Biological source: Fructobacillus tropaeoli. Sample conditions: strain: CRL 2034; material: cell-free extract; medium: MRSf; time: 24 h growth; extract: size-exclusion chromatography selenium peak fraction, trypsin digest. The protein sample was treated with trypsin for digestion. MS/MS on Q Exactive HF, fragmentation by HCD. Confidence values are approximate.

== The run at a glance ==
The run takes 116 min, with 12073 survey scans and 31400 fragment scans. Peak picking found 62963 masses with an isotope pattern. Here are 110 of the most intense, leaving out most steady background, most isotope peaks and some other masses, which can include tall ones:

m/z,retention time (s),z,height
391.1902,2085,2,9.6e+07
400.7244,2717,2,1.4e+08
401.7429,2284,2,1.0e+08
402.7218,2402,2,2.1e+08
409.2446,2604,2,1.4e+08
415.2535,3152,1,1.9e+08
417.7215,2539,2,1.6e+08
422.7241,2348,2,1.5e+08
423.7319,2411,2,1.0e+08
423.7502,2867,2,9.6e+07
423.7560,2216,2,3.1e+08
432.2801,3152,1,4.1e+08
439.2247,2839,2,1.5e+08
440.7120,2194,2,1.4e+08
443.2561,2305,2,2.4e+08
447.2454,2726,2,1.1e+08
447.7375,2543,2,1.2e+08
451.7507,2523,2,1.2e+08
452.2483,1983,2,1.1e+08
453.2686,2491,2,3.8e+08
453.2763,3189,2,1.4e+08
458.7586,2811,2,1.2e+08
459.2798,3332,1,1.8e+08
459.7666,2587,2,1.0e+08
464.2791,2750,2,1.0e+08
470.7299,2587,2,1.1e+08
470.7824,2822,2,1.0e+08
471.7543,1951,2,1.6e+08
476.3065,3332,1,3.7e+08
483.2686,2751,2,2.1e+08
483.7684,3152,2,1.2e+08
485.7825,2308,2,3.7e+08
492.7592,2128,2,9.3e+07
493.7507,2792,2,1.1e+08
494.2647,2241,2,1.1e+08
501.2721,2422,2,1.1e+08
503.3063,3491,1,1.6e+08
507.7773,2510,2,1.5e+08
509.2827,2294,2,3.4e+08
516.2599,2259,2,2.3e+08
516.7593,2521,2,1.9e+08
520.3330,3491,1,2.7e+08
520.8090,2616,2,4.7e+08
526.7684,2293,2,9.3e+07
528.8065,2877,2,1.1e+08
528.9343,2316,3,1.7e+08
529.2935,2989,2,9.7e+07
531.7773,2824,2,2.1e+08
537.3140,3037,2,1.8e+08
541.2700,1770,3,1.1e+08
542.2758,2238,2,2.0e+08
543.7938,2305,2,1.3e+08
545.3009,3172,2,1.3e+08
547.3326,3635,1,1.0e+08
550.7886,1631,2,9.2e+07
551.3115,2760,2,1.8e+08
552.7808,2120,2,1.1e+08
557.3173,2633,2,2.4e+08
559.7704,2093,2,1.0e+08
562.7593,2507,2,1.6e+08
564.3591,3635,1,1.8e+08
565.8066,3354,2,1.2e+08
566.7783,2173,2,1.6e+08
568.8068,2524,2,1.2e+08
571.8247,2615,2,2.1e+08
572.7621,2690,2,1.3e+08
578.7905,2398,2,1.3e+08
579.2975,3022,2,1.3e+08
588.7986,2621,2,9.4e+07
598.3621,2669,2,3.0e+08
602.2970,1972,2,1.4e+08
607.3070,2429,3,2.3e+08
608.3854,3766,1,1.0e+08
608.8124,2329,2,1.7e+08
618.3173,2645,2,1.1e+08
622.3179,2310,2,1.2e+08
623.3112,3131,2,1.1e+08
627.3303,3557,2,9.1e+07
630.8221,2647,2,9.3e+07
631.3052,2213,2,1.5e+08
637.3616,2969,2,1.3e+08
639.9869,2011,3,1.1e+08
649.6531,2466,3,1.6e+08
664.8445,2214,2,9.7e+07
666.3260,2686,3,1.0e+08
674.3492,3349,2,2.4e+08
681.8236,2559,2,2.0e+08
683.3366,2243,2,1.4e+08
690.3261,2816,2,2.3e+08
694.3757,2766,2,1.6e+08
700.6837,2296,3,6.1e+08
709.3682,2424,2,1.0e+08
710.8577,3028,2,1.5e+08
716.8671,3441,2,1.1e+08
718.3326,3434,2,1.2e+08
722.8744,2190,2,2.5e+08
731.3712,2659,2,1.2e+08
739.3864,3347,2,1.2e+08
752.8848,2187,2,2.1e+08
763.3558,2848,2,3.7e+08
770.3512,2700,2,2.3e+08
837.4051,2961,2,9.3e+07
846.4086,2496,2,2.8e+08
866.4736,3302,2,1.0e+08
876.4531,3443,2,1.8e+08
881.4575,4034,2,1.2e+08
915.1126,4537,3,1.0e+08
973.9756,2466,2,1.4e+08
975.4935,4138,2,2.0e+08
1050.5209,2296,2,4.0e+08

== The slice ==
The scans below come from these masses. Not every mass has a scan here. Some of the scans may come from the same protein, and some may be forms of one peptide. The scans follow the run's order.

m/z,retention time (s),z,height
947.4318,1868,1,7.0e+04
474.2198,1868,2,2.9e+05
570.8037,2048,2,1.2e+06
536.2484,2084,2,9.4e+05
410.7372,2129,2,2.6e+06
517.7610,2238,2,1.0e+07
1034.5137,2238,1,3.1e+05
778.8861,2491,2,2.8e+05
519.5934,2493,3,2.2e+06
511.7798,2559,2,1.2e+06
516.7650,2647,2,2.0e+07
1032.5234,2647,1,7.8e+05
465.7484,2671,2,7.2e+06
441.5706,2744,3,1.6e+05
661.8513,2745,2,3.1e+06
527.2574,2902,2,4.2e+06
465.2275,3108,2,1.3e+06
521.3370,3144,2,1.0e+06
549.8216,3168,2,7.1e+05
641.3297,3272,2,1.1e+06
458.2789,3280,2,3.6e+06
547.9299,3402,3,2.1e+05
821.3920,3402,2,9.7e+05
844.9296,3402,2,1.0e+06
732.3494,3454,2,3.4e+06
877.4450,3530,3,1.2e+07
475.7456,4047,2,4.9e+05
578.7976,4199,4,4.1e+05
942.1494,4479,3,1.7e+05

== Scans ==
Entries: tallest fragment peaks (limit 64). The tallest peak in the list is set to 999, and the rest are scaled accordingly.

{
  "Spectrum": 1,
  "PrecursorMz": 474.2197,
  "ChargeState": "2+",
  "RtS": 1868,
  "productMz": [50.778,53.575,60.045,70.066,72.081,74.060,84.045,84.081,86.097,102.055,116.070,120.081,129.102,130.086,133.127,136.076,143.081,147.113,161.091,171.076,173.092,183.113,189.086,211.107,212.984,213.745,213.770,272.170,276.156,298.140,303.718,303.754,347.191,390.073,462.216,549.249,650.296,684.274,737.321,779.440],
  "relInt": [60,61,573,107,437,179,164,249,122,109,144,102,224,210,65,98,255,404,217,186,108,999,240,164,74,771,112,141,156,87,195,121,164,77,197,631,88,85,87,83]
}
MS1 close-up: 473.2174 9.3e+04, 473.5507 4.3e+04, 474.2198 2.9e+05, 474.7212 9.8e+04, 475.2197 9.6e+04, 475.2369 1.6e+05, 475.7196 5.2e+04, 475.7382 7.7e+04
Fragment matches: 183.113: a2 | 549.249: y5 | 60.045: immonium S | 72.081: immonium V | 147.113: y1 | 84.081: immonium K-17 | 189.086: int. ST | 129.102: y1-18 | 161.091: int. ST-28 | 130.086: y1-17 | 462.216: y4 | 171.076: int. ST-18 | 74.060: immonium T | 211.107: b2 | 347.191: y3 | 84.045: a1 | 276.156: y2 | 102.055: immonium E | 650.296: y6 | 737.321: y7 | 298.140: b3
Candidates:
1. [-17.0265]-QVSTSDAEK: 99%

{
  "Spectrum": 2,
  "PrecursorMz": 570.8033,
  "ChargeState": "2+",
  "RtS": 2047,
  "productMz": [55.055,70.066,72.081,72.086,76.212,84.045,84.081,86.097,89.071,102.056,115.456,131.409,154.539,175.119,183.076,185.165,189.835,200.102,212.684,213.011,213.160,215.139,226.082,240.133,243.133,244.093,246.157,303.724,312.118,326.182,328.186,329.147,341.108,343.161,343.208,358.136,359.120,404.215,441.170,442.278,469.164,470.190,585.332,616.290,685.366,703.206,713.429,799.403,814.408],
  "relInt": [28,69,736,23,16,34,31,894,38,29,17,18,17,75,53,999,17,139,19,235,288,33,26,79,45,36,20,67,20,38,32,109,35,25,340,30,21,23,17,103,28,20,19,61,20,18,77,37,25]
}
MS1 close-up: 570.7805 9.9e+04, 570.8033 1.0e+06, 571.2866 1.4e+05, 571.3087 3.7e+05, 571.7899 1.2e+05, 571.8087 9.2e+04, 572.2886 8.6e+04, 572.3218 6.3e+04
Fragment matches: 185.165: a2 | 86.097: immonium L/I | 72.081: immonium V | 343.208: y3 | 213.160: b2 | 442.278: y4 | 175.119: y1 | 70.066: immonium P | 243.133: int. IE | 326.182: y3-17 | 799.403: y7 | 244.093: int. EN | 341.108: int. END-18 | 84.045: immonium E-18 | 215.139: int. IE-28 | 358.136: int. NDQ | 102.056: immonium E | 226.082: int. EN-18 | 343.161: int. DQV | 359.120: int. END | 246.157: y2 | 685.366: y6
Candidates:
1. VIENDQVPAR: 99%

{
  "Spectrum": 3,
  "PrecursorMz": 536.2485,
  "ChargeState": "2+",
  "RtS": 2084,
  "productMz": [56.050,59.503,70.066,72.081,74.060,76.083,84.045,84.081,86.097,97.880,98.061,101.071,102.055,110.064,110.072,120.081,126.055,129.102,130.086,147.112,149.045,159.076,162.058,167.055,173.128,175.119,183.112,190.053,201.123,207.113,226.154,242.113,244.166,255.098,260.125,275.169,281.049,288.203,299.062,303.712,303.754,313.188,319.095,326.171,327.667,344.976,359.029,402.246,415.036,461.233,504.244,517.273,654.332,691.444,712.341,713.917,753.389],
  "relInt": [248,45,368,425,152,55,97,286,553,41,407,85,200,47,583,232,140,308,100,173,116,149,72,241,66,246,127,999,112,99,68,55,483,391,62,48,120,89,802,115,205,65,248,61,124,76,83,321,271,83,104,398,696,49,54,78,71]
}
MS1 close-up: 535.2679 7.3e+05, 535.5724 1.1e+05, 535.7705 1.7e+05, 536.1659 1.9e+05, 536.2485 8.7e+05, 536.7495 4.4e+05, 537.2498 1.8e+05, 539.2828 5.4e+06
Fragment matches: 190.053: b1 | 654.332: y5 | 110.072: immonium H | 86.097: immonium L/I | 72.081: immonium V | 517.273: y4 | 255.098: b2-64 | 402.246: y3 | 319.095: b2 | 175.119: y1 | 102.055: immonium E | 327.667: y5^2 | 84.045: immonium E-18 | 288.203: y2 | 162.058: a1
Candidates:
1. [+42.0106]-M[+15.9949]EVHDNLR: 99%

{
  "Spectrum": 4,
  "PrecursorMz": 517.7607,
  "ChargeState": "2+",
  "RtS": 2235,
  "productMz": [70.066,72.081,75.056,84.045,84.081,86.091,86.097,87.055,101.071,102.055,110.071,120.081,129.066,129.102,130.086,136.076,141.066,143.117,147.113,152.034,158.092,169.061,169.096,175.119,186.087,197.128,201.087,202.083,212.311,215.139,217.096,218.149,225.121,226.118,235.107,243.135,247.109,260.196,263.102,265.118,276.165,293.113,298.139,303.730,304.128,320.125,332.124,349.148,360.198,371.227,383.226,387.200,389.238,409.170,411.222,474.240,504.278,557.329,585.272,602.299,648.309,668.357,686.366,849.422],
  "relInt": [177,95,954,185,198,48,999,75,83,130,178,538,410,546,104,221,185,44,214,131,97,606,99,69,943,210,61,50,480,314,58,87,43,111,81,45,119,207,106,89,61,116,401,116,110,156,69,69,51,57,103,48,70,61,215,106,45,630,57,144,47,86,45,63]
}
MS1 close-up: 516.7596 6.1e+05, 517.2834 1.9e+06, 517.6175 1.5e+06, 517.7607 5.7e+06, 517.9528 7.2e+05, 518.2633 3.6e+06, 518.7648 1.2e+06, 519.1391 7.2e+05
Fragment matches: 86.097: immonium L/I | 186.087: b2 | 557.329: y5 | 169.061: b2-17 | 129.102: y1-18 | 298.139: int. EPA | 136.076: immonium Y | 411.222: int. PAEI | 147.113: y1 | 260.196: y2 | 84.081: immonium K-17 | 84.045: immonium E-18 | 70.066: immonium P | 102.055: immonium E | 130.086: y1-17 | 158.092: a2 | 668.357: y6-18 | 101.071: immonium Q | 389.238: y3 | 332.124: b3-17 | 349.148: b3 | 849.422: y7 | 371.227: y3-18 | 686.366: y6
Candidates:
1. GQYEPAEIK: 99%

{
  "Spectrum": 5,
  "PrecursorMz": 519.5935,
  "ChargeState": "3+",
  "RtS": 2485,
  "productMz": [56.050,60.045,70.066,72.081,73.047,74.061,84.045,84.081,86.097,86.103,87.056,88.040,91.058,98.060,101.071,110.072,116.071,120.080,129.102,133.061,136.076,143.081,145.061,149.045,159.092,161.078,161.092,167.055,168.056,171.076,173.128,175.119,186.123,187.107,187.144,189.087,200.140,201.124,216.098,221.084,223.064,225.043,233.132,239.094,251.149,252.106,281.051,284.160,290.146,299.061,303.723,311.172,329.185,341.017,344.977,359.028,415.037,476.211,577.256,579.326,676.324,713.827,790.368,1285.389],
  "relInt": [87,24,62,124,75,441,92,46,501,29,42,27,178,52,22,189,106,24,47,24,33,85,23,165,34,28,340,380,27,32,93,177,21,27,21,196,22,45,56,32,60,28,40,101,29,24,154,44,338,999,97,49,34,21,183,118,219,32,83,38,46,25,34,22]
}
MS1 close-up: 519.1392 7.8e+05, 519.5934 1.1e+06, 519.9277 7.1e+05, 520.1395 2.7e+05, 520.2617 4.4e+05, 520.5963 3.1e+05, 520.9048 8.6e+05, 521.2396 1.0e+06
Fragment matches: 86.097: immonium L/I | 74.061: a1 | 161.092: a2 | 290.146: y2 | 189.087: b2 | 110.072: immonium H | 175.119: y1 | 72.081: immonium V | 577.256: y5 | 311.172: int. LTN-18 | 676.324: y6 | 284.160: b3-18 | 87.056: immonium N | 329.185: int. LTN | 790.368: y7 | 476.211: y4 | 171.076: b2-18 | 88.040: immonium D | 60.045: immonium S
Candidates:
1. TSLTNLHNVTADDR: 99%

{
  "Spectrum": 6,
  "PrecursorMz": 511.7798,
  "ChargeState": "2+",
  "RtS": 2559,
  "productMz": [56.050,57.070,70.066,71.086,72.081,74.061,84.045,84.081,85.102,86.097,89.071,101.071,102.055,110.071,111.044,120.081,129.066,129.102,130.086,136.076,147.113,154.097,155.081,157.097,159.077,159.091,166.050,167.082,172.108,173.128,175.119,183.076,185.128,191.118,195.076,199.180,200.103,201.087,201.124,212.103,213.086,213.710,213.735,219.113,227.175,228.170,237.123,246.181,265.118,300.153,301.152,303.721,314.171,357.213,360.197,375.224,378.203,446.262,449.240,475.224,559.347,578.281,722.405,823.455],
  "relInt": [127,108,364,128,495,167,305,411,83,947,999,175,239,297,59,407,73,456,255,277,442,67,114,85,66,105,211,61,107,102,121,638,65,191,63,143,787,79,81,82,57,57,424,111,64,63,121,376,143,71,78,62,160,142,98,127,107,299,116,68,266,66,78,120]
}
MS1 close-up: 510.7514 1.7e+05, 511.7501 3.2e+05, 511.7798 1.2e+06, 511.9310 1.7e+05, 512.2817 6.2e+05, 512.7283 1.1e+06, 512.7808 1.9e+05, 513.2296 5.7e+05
Fragment matches: 86.097: immonium L/I | 200.103: b2 | 183.076: b2-17 | 72.081: immonium V | 129.102: y1-18 | 147.113: y1 | 84.081: immonium K-17 | 246.181: y2 | 84.045: immonium E-18 | 446.262: y4 | 136.076: immonium Y | 559.347: y5 | 130.086: y1-17 | 102.055: immonium E | 101.071: immonium Q | 74.061: immonium T | 314.171: int. LAE | 265.118: int. TY | 357.213: y3-18 | 375.224: y3 | 237.123: int. TY-28 | 823.455: y7 | 449.240: int. TYLA | 378.203: int. TYL | 172.108: a2 | 201.087: int. AE | 301.152: b3 | 722.405: y6 | 300.153: int. AEV | 185.128: int. LA | 228.170: y2-18
Candidates:
1. AQTYLAEVK: 99%

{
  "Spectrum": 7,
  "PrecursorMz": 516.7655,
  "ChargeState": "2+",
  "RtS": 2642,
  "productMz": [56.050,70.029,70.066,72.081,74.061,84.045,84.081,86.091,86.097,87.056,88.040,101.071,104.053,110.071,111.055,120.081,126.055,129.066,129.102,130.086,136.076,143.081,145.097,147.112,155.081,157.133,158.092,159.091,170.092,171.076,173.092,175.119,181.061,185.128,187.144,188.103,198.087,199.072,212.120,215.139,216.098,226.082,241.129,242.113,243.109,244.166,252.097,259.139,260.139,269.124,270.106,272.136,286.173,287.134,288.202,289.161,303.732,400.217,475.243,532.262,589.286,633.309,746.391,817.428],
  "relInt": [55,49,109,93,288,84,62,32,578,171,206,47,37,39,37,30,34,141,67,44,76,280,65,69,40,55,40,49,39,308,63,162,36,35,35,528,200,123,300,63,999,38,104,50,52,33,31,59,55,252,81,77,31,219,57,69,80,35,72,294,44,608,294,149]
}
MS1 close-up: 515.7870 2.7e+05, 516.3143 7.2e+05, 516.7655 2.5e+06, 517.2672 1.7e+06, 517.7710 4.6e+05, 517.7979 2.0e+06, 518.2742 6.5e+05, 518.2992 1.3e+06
Fragment matches: 216.098: b2 | 633.309: y5 | 86.097: immonium L/I | 188.103: a2 | 532.262: y4 | 746.391: y6 | 74.061: immonium T | 269.124: b3-18 | 287.134: b3 | 198.087: b2-18 | 87.056: a1 | 175.119: y1 | 817.428: y7 | 199.072: b2-17 | 270.106: b3-17 | 272.136: y2-17 | 475.243: y3 | 289.161: y2 | 145.097: int. TA-28 | 173.092: int. TA | 215.139: int. LT | 259.139: a3 | 157.133: int. AL-28 | 159.091: immonium W | 158.092: y1-17 | 155.081: int. TA-18 | 185.128: int. AL | 187.144: int. LT-28 | 400.217: b4 | 286.173: int. TAL
Candidates:
1. NTALTGWNR: 99%

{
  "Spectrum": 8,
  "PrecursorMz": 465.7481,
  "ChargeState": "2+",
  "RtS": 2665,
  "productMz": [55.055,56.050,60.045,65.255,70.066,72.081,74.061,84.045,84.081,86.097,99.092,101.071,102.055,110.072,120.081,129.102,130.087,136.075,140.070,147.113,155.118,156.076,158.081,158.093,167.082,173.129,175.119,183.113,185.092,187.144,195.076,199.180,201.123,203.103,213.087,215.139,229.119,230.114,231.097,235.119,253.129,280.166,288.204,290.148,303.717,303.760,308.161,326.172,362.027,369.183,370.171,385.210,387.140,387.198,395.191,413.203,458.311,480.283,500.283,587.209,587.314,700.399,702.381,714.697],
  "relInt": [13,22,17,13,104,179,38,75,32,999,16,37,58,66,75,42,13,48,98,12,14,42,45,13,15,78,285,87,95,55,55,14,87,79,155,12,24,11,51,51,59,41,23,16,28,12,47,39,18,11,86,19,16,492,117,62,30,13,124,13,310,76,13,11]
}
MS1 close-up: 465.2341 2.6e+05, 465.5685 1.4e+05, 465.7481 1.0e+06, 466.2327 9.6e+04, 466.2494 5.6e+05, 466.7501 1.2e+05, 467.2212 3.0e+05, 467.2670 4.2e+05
Fragment matches: 86.097: immonium L/I | 387.198: y3 | 587.314: y5 | 175.119: y1 | 213.087: b2-18 | 500.283: y4 | 70.066: immonium P | 201.123: int. LS | 183.113: int. LS-18 | 370.171: y3-17 | 203.103: a2 | 173.129: int. LS-28 | 700.399: y6 | 84.045: immonium E-18 | 413.203: b4-18 | 102.055: a1 | 187.144: int. TL-28 | 231.097: b2 | 326.172: b3-18 | 74.061: immonium T | 60.045: immonium S | 290.148: y2 | 158.093: y1-17 | 215.139: int. TL
Candidates:
1. ETLSLPDR: 99%

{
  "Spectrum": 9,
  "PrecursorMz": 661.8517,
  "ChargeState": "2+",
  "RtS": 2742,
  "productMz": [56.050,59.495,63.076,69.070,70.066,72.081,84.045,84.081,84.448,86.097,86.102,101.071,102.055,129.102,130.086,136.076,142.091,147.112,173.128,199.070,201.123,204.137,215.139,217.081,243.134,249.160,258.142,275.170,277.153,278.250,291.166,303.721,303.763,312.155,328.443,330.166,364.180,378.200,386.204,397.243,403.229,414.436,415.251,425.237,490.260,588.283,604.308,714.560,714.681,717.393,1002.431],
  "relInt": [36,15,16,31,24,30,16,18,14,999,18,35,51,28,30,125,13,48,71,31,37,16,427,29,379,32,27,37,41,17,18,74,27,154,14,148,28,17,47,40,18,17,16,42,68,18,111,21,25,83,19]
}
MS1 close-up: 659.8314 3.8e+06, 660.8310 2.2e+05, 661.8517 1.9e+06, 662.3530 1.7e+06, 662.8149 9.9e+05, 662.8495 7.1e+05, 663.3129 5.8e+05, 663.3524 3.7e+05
Fragment matches: 86.097: immonium L/I | 215.139: a2 | 243.134: b2 | 312.155: b3-18 | 330.166: b3 | 136.076: immonium Y | 604.308: y5 | 717.393: y6 | 173.128: int. SL-28 | 490.260: y4 | 102.055: immonium E | 147.112: y1 | 386.204: y3-17 | 425.237: b4-18 | 277.153: int. LY | 275.170: y2 | 201.123: int. SL | 101.071: immonium Q | 249.160: int. LY-28 | 199.070: int. ES-18 | 130.086: y1-17 | 217.081: int. ES | 129.102: y1-18 | 258.142: y2-17 | 403.229: y3 | 84.081: immonium K-17 | 84.045: immonium E-18
Candidates:
1. IESLYLNSQQK: 99%

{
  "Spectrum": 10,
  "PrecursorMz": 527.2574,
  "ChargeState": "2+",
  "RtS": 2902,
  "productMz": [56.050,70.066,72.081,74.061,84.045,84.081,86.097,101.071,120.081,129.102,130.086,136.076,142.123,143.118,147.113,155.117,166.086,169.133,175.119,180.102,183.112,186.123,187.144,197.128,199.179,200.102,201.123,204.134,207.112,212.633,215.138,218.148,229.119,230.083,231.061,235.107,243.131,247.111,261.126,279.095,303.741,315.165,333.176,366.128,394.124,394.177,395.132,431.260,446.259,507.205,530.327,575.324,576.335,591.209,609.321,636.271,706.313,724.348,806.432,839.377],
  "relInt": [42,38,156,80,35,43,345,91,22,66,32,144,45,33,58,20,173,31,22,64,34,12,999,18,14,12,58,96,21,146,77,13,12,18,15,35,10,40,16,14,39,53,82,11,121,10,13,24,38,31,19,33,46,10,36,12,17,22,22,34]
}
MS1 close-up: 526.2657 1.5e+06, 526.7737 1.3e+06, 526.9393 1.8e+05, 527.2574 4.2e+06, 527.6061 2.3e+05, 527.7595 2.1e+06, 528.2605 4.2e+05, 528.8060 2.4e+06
Fragment matches: 187.144: a2 | 86.097: immonium L/I | 136.076: immonium Y | 394.124: int. DDY | 204.134: y2 | 333.176: y3 | 74.061: a1 | 215.138: b2 | 129.102: y1-18 | 147.113: y1 | 201.123: int. ID-28 | 315.165: y3-18 | 84.081: immonium K-17 | 446.259: y4 | 609.321: y5 | 84.045: immonium E-18 | 839.377: y7 | 130.086: y1-17 | 507.205: int. IDDY | 724.348: y6 | 197.128: b2-18 | 231.061: int. DD | 279.095: int. DY | 186.123: y2-18 | 229.119: int. ID | 243.131: int. LE
Candidates:
1. TIDDYLEGK: 99%

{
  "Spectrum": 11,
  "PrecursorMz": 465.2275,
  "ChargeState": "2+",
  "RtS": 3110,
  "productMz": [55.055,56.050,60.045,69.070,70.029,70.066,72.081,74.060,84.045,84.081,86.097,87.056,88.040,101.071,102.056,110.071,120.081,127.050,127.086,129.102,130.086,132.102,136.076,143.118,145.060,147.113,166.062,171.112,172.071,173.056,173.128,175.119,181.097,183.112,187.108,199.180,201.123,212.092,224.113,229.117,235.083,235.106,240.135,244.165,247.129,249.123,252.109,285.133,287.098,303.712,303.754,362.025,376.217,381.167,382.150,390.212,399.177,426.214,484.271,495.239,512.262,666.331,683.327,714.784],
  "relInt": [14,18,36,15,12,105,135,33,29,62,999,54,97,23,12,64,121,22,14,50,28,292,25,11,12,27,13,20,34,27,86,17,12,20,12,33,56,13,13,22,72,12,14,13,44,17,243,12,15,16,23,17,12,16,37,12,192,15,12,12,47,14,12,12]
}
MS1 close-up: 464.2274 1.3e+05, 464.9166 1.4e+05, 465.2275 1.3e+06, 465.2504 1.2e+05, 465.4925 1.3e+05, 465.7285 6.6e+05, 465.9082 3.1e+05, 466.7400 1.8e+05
Fragment matches: 86.097: immonium L/I | 132.102: y1 | 252.109: b2 | 399.177: b3 | 120.081: immonium F | 88.040: immonium D | 235.083: b2-17 | 110.071: immonium H | 87.056: a1 | 512.262: b4 | 247.129: y2 | 382.150: b3-17 | 172.071: int. NG | 173.056: int. GD | 229.117: y2-18 | 381.167: b3-18 | 287.098: int. NGD | 224.113: a2 | 285.133: int. HF | 495.239: b4-17 | 145.060: int. GD-28 | 683.327: b6
Candidates:
1. NHFLNGDL: 99%

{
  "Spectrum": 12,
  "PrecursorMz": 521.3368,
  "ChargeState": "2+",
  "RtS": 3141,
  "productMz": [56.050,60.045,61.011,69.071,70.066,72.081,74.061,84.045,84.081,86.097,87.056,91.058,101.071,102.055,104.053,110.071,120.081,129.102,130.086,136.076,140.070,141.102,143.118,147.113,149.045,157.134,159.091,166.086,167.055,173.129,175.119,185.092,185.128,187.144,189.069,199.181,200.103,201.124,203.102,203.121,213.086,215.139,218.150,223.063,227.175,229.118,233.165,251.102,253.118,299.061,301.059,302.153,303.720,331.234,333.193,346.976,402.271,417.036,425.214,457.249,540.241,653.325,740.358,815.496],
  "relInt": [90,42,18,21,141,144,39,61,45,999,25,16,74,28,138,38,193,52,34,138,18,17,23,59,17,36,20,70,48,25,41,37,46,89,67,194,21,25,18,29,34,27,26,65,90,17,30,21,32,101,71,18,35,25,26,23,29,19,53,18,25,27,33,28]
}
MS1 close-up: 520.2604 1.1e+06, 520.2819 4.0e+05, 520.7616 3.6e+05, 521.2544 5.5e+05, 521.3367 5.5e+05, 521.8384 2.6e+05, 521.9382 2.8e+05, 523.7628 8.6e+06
Fragment matches: 86.097: immonium L/I | 199.181: a2 | 227.175: b2 | 101.071: immonium Q | 84.045: immonium Q-17 | 147.113: y1 | 129.102: y1-18 | 84.081: immonium K-17 | 74.061: immonium T | 130.086: y1-17 | 402.271: y4 | 815.496: y8 | 218.150: y2 | 201.124: y2-17 | 331.234: y3
Candidates:
1. ILAQTIALAK: 99%

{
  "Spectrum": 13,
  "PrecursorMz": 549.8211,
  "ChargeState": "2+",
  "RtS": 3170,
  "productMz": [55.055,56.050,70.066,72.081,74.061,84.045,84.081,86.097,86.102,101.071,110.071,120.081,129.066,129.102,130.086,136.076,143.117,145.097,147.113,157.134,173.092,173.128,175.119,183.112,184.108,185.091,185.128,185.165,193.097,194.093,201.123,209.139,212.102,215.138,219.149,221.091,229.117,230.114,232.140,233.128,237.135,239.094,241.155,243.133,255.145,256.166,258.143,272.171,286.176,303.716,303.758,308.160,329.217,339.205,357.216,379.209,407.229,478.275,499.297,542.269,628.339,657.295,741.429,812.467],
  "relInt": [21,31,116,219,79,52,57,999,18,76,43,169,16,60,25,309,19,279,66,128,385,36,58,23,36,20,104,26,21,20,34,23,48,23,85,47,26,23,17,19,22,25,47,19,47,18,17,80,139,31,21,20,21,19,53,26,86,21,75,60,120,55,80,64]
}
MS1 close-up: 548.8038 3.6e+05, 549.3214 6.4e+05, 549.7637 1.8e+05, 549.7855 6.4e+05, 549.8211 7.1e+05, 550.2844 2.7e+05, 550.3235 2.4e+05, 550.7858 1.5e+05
Fragment matches: 86.097: immonium L/I | 173.092: b2 | 145.097: a2 | 286.176: b3 | 157.134: int. AL-28 | 628.339: y5 | 70.066: immonium P | 185.128: int. AL | 741.429: y6 | 272.171: y2 | 74.061: a1 | 499.297: y4 | 812.467: y7 | 175.119: y1 | 357.216: b4 | 84.045: immonium E-18 | 255.145: y2-17 | 215.138: int. IE-28 | 329.217: a4 | 243.133: int. IE | 339.205: b4-18 | 256.166: int. ALA
Candidates:
1. TALAIENLPR as its M+1 isotope: 99%

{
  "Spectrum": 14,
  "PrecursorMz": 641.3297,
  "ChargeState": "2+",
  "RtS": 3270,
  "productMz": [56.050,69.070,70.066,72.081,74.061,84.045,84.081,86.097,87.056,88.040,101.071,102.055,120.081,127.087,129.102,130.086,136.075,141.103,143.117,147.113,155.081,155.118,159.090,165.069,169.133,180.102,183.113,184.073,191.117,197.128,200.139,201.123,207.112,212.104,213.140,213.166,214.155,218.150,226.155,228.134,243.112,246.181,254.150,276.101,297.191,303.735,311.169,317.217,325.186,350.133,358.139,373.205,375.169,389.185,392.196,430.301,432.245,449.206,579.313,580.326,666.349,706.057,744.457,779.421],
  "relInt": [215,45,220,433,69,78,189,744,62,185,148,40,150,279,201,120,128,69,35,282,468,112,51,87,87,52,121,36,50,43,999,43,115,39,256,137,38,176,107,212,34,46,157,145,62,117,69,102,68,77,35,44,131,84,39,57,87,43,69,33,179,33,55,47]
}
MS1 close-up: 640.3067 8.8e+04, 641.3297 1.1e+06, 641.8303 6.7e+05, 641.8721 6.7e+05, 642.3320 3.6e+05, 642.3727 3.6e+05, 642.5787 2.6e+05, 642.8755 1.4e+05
Fragment matches: 200.139: a2 | 86.097: immonium L/I | 72.081: immonium V | 147.113: y1 | 228.134: b2 | 129.102: y1-18 | 84.081: immonium K-17 | 88.040: immonium D | 666.349: y6 | 218.150: y2 | 120.081: immonium F | 101.071: immonium Q | 276.101: int. M[+15.9949]Q | 375.169: b3 | 130.086: y1-17 | 317.217: y3 | 432.245: y4 | 389.185: int. IM[+15.9949]Q | 84.045: immonium Q-17 | 350.133: int. SFD | 311.169: b3-64 | 579.313: y5 | 87.056: a1 | 449.206: int. SFDV | 201.123: y2-17 | 358.139: b3-17
Candidates:
1. NIM[+15.9949]QLSFDVAK: 99%
Likely also present: GPVADVTNVALVK (2+, m/z 641.87): 155.081: b2 | 246.181: y2 | 254.150: b3 | 325.186: b4 | 430.301: y4 | 744.457: y7

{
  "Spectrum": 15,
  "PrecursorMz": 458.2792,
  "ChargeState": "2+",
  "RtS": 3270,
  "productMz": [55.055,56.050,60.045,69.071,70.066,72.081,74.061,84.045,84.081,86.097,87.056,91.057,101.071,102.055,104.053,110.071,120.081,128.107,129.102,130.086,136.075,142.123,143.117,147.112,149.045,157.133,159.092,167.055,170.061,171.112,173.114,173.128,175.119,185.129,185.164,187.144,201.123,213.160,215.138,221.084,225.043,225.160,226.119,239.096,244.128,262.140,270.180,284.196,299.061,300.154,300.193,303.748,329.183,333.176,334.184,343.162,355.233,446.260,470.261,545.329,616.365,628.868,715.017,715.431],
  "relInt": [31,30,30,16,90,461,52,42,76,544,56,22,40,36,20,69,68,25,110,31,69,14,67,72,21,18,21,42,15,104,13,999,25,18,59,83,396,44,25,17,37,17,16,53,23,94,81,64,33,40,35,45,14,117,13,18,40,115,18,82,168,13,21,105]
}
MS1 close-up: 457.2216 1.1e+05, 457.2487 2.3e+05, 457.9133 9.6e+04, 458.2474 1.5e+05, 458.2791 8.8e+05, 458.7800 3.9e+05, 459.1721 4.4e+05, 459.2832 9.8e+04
Fragment matches: 173.128: a2 | 86.097: immonium L/I | 72.081: immonium V | 201.123: b2 | 616.365: y6 | 333.176: y3 | 446.260: y4 | 129.102: y1-18 | 715.431: y7 | 171.112: int. VA | 262.140: y2 | 545.329: y5 | 270.180: int. VAV | 84.081: immonium K-17 | 147.112: y1 | 143.117: int. VA-28 | 284.196: int. LVA | 185.164: int. LV-28 | 213.160: int. LV | 355.233: int. AVLA | 300.154: int. LAD | 300.193: b3 | 130.086: y1-17 | 60.045: a1 | 244.128: y2-18 | 157.133: int. LA-28 | 185.129: int. LA
Candidates:
1. SLVAVLADK: 99%

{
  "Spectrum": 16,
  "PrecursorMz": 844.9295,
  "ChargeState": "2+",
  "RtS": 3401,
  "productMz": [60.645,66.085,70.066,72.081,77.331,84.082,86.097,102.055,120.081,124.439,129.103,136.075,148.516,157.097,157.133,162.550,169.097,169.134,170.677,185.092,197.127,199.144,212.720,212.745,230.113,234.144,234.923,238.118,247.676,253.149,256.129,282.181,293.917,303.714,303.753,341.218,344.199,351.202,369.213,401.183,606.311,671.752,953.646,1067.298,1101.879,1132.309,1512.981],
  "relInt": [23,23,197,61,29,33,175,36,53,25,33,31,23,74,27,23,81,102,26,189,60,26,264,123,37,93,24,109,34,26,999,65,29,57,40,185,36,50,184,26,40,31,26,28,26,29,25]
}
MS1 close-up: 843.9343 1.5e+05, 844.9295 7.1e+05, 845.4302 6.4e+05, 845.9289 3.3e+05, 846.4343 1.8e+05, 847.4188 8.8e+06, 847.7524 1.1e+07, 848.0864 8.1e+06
Fragment matches: 256.129: b3 | 70.066: immonium P | 185.092: b2 | 341.218: a4 | 369.213: b4 | 86.097: immonium L/I | 238.118: b3-18 | 169.134: int. PV-28 | 234.144: y2 | 169.097: int. PA | 157.097: a2 | 282.181: int. PAL | 72.081: immonium V | 197.127: int. PV | 120.081: immonium F | 351.202: b4-18 | 606.311: y6 | 344.199: int. PVF | 129.103: y1-18 | 84.082: immonium K-17
Candidates:
1. SPALPVFQQDSGLDSK: 90%

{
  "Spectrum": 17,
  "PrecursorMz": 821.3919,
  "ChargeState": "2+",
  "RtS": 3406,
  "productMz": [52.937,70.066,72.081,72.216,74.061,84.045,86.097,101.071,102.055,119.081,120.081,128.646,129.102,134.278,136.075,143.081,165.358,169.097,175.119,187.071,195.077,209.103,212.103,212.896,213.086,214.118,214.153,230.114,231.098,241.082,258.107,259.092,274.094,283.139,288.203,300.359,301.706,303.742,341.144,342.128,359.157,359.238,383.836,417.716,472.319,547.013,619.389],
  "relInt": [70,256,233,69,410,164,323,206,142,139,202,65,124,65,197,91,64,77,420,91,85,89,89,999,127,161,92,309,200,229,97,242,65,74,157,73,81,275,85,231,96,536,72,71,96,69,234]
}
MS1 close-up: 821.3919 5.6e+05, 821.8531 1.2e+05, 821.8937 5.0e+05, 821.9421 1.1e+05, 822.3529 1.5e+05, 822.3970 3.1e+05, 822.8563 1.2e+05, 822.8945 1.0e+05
Fragment matches: 359.238: y3 | 175.119: y1 | 74.061: immonium T | 86.097: immonium L/I | 259.092: b2 | 619.389: y5 | 342.128: b3-18 | 241.082: b2-18 | 101.071: immonium Q | 120.081: immonium F | 231.098: a2 | 136.075: immonium Y | 84.045: immonium E-18 | 288.203: y2 | 102.055: a1 | 359.157: int. ETQ | 472.319: y4 | 341.144: int. ETQ-18
Candidates:
1. EETQEDYQFIAIR: 99%

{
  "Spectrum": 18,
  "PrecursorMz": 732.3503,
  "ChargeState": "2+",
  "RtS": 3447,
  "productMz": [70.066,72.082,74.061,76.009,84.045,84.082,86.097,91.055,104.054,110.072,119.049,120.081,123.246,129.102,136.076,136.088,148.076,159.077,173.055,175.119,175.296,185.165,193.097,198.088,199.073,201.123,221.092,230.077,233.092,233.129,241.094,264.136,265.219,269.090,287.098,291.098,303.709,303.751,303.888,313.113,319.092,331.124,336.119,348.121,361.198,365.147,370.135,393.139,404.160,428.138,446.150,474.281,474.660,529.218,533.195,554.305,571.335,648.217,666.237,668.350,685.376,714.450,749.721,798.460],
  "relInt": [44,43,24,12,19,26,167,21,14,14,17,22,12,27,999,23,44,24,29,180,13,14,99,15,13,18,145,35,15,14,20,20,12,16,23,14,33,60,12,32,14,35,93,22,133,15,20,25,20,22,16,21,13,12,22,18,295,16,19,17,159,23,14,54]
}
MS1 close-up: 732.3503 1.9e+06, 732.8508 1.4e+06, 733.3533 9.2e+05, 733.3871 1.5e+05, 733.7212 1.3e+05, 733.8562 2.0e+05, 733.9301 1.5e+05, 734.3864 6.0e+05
Fragment matches: 136.076: immonium Y | 571.335: y4 | 175.119: y1 | 86.097: immonium L/I | 685.376: y5 | 221.092: b2 | 361.198: y2 | 193.097: a2 | 336.119: b3 | 798.460: y6 | 70.066: immonium P | 331.124: int. DGGT | 230.077: int. GDG | 173.055: int. GD | 393.139: b4 | 74.061: immonium T | 159.077: int. GT | 287.098: int. GDGG | 533.195: b6-18 | 474.281: y3 | 666.237: b7 | 554.305: y4-17 | 668.350: y5-17 | 365.147: a4
Candidates:
1. YGDGGTDINPLWR: 99%

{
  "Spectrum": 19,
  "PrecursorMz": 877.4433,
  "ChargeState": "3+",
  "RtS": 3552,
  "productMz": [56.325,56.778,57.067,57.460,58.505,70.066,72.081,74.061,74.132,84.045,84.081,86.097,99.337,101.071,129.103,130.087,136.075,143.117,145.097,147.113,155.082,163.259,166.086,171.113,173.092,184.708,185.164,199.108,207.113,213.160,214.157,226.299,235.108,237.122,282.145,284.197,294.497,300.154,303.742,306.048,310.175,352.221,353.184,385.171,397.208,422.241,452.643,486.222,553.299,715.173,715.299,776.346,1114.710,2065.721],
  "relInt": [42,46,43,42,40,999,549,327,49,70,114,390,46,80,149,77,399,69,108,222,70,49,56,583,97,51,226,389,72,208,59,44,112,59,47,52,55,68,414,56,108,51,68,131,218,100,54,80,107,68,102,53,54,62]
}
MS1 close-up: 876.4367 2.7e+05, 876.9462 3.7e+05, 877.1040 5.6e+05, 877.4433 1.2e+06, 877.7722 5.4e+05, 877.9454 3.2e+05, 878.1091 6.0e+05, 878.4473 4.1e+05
Fragment matches: 70.066: immonium P | 171.113: a2 | 72.081: immonium V | 136.075: immonium Y | 86.097: immonium L/I | 199.108: b2 | 74.061: y1^2 | 147.113: y1 | 397.208: y3 | 129.103: y1-18 | 385.171: int. PTAD | 84.081: immonium K-17 | 310.175: y2 | 145.097: int. TA-28 | 553.299: y5 | 173.092: int. TA | 486.222: b5 | 101.071: immonium Q | 130.087: y1-17 | 84.045: immonium E-18 | 155.082: int. TA-18 | 300.154: b3 | 353.184: b4-18 | 284.197: int. VAL | 282.145: b3-18
Candidates:
1. TPTADLEDDRPQLPDEVALGVSYK as its M+1 isotope: 90%

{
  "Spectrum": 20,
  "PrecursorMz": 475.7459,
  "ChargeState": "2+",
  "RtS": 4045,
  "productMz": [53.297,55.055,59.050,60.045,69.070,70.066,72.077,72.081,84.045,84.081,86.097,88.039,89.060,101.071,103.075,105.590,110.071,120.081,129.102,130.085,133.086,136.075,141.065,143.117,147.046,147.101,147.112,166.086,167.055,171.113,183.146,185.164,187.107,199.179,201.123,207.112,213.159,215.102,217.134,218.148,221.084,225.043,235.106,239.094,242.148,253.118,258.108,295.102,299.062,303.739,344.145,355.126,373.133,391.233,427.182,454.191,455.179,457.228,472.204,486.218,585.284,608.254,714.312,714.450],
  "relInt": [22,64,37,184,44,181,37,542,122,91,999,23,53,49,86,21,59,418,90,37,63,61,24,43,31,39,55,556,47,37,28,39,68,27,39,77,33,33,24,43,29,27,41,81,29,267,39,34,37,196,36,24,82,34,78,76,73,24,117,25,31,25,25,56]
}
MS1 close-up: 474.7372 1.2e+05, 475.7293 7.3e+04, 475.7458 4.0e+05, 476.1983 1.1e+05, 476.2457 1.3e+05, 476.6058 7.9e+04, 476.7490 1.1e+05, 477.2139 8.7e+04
Fragment matches: 86.097: immonium L/I | 166.086: y1 | 72.081: immonium V | 120.081: immonium F | 253.118: y2 | 60.045: immonium S | 84.045: immonium E-18 | 472.204: b4 | 373.133: b3 | 454.191: b4-18 | 455.179: b4-17 | 187.107: int. DV-28 | 101.071: a1 | 235.106: y2-18 | 258.108: b2 | 185.164: int. VI-28 | 201.123: int. IS | 344.145: int. EDV | 213.159: int. VI | 215.102: int. DV | 585.284: b5 | 457.228: int. EDVI | 355.126: b3-18 | 88.039: immonium D
Candidates:
1. QEDVIISF: 98%

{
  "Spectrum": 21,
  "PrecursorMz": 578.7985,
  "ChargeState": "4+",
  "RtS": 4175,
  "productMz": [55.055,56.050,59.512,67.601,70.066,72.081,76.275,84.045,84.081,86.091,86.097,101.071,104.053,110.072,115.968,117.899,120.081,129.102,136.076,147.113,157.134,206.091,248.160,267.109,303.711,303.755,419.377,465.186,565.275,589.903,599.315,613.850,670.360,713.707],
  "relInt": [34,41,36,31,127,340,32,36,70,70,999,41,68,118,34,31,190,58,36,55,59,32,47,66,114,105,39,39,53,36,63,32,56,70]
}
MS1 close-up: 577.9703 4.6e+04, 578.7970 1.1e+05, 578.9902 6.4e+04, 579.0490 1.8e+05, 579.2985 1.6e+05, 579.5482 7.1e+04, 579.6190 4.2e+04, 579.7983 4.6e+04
Fragment matches: 86.097: immonium L/I | 72.081: immonium V | 120.081: immonium F | 110.072: immonium H | 84.081: immonium K-17 | 267.109: b2 | 599.315: y5 | 129.102: y1-18 | 670.360: y6 | 147.113: y1 | 565.275: b5 | 248.160: y2 | 101.071: immonium Q | 84.045: immonium E-18
Candidates:
1. EHQAVVIGTDHAAEAIAGFFTK: 90%

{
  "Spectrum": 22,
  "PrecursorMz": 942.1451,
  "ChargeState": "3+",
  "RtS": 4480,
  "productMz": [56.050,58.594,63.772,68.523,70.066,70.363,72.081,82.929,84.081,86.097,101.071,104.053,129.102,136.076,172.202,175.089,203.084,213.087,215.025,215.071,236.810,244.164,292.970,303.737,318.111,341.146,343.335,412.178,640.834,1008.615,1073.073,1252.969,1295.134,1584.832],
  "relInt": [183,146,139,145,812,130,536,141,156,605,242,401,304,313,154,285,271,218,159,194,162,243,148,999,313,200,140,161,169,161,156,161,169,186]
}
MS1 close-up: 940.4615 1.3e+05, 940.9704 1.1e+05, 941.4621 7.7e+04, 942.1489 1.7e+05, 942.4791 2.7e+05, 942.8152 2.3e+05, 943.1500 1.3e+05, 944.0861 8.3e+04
Fragment matches: 70.066: immonium P | 86.097: immonium L/I | 104.053: immonium M | 318.111: b3 | 129.102: y1-18 | 175.089: a2 | 203.084: b2 | 244.164: y2 | 101.071: immonium Q | 341.146: int. PDQ | 84.081: immonium K-17
Candidates:
1. MADPDQALQFADLAGHLDGLSLTLSPK: 40%

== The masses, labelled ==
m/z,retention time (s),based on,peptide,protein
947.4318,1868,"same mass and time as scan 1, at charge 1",[-17.0265]-QVSTSDAEK,nadE
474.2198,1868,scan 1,[-17.0265]-QVSTSDAEK,nadE
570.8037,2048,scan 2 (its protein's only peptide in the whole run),VIENDQVPAR,DUF3815 family (YjjB) (A0A3F3H4S9) (rests on one peptide)
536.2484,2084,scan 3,[+42.0106]-M[+15.9949]EVHDNLR,DUF5590 domain-containing protein (A0A3F3H7M5)
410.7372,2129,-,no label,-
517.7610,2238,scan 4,GQYEPAEIK,4-oxalocrotonate tautomerase family (PptA) (A0ABN9YL22)
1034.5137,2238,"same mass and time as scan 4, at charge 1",GQYEPAEIK,4-oxalocrotonate tautomerase family (PptA) (A0ABN9YL22)
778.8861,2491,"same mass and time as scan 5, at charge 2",TSLTNLHNVTADDR,DUF5590 domain-containing protein (A0A3F3H7M5)
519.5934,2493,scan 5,TSLTNLHNVTADDR,DUF5590 domain-containing protein (A0A3F3H7M5)
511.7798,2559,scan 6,AQTYLAEVK,dnaE
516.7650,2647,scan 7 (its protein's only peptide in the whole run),NTALTGWNR,DUF308 family (HdeD) (A0A3F3H2C1) (rests on one peptide)
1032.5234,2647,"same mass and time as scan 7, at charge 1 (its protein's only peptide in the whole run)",NTALTGWNR,DUF308 family (HdeD) (A0A3F3H2C1) (rests on one peptide)
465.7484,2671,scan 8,ETLSLPDR,4-oxalocrotonate tautomerase family (PptA) (A0ABN9YL22)
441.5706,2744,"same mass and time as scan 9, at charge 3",IESLYLNSQQK,nadE
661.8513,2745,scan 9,IESLYLNSQQK,nadE
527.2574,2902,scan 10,TIDDYLEGK,nadE
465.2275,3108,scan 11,NHFLNGDL,4-oxalocrotonate tautomerase family (PptA) (A0ABN9YL22)
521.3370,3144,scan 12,ILAQTIALAK,dnaE
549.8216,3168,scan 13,TALAIENLPR as its M+1 isotope,dnaE
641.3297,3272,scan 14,NIM[+15.9949]QLSFDVAK,4-oxalocrotonate tautomerase family (PptA) (A0ABN9YL22)
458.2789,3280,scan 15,SLVAVLADK,4-oxalocrotonate tautomerase family (PptA) (A0ABN9YL22)
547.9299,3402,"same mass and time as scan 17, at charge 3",EETQEDYQFIAIR,nadE
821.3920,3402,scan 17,EETQEDYQFIAIR,nadE
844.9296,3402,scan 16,SPALPVFQQDSGLDSK,dnaE
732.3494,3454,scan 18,YGDGGTDINPLWR,nadE
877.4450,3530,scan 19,TPTADLEDDRPQLPDEVALGVSYK as its M+1 isotope,nadE
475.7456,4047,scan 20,QEDVIISF,4-oxalocrotonate tautomerase family (PptA) (A0ABN9YL22)
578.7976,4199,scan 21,EHQAVVIGTDHAAEAIAGFFTK,nadE
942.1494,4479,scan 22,MADPDQALQFADLAGHLDGLSLTLSPK (only a guess),"a variant or close relative of dnaE, if the peptide is right"

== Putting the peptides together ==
- Scans 1, 9, 10, 17, 18, 19 and 21: 7 peptides of NH(3)-dependent NAD(+) synthetase (nadE, A0ABM9MZL2). These scans cover residues 69-81, 151-185 and 208-260 of its 273 residues.
- Scans 3 and 5: 2 peptides of DUF5590 domain-containing protein (FTRO_0011750, A0A3F3H7M5). These scans cover residues 1-8 and 63-76 of its 175 residues.
- Scans 4, 8, 11, 14, 15 and 20: 6 peptides of 4-oxalocrotonate tautomerase family (PptA) (R53137_KAKDMLNK_00064, A0ABN9YL22). These scans cover residues 11-38, 88-96, 101-108 and 123-130 of its 130 residues.
- Scans 6, 12, 13 and 16: 4 peptides of DNA polymerase III subunit alpha (dnaE, A0A3F3GZK1). These scans cover residues 266-281, 486-495, 552-561 and 774-782 of its 1133 residues. Scan 22 may belong here too.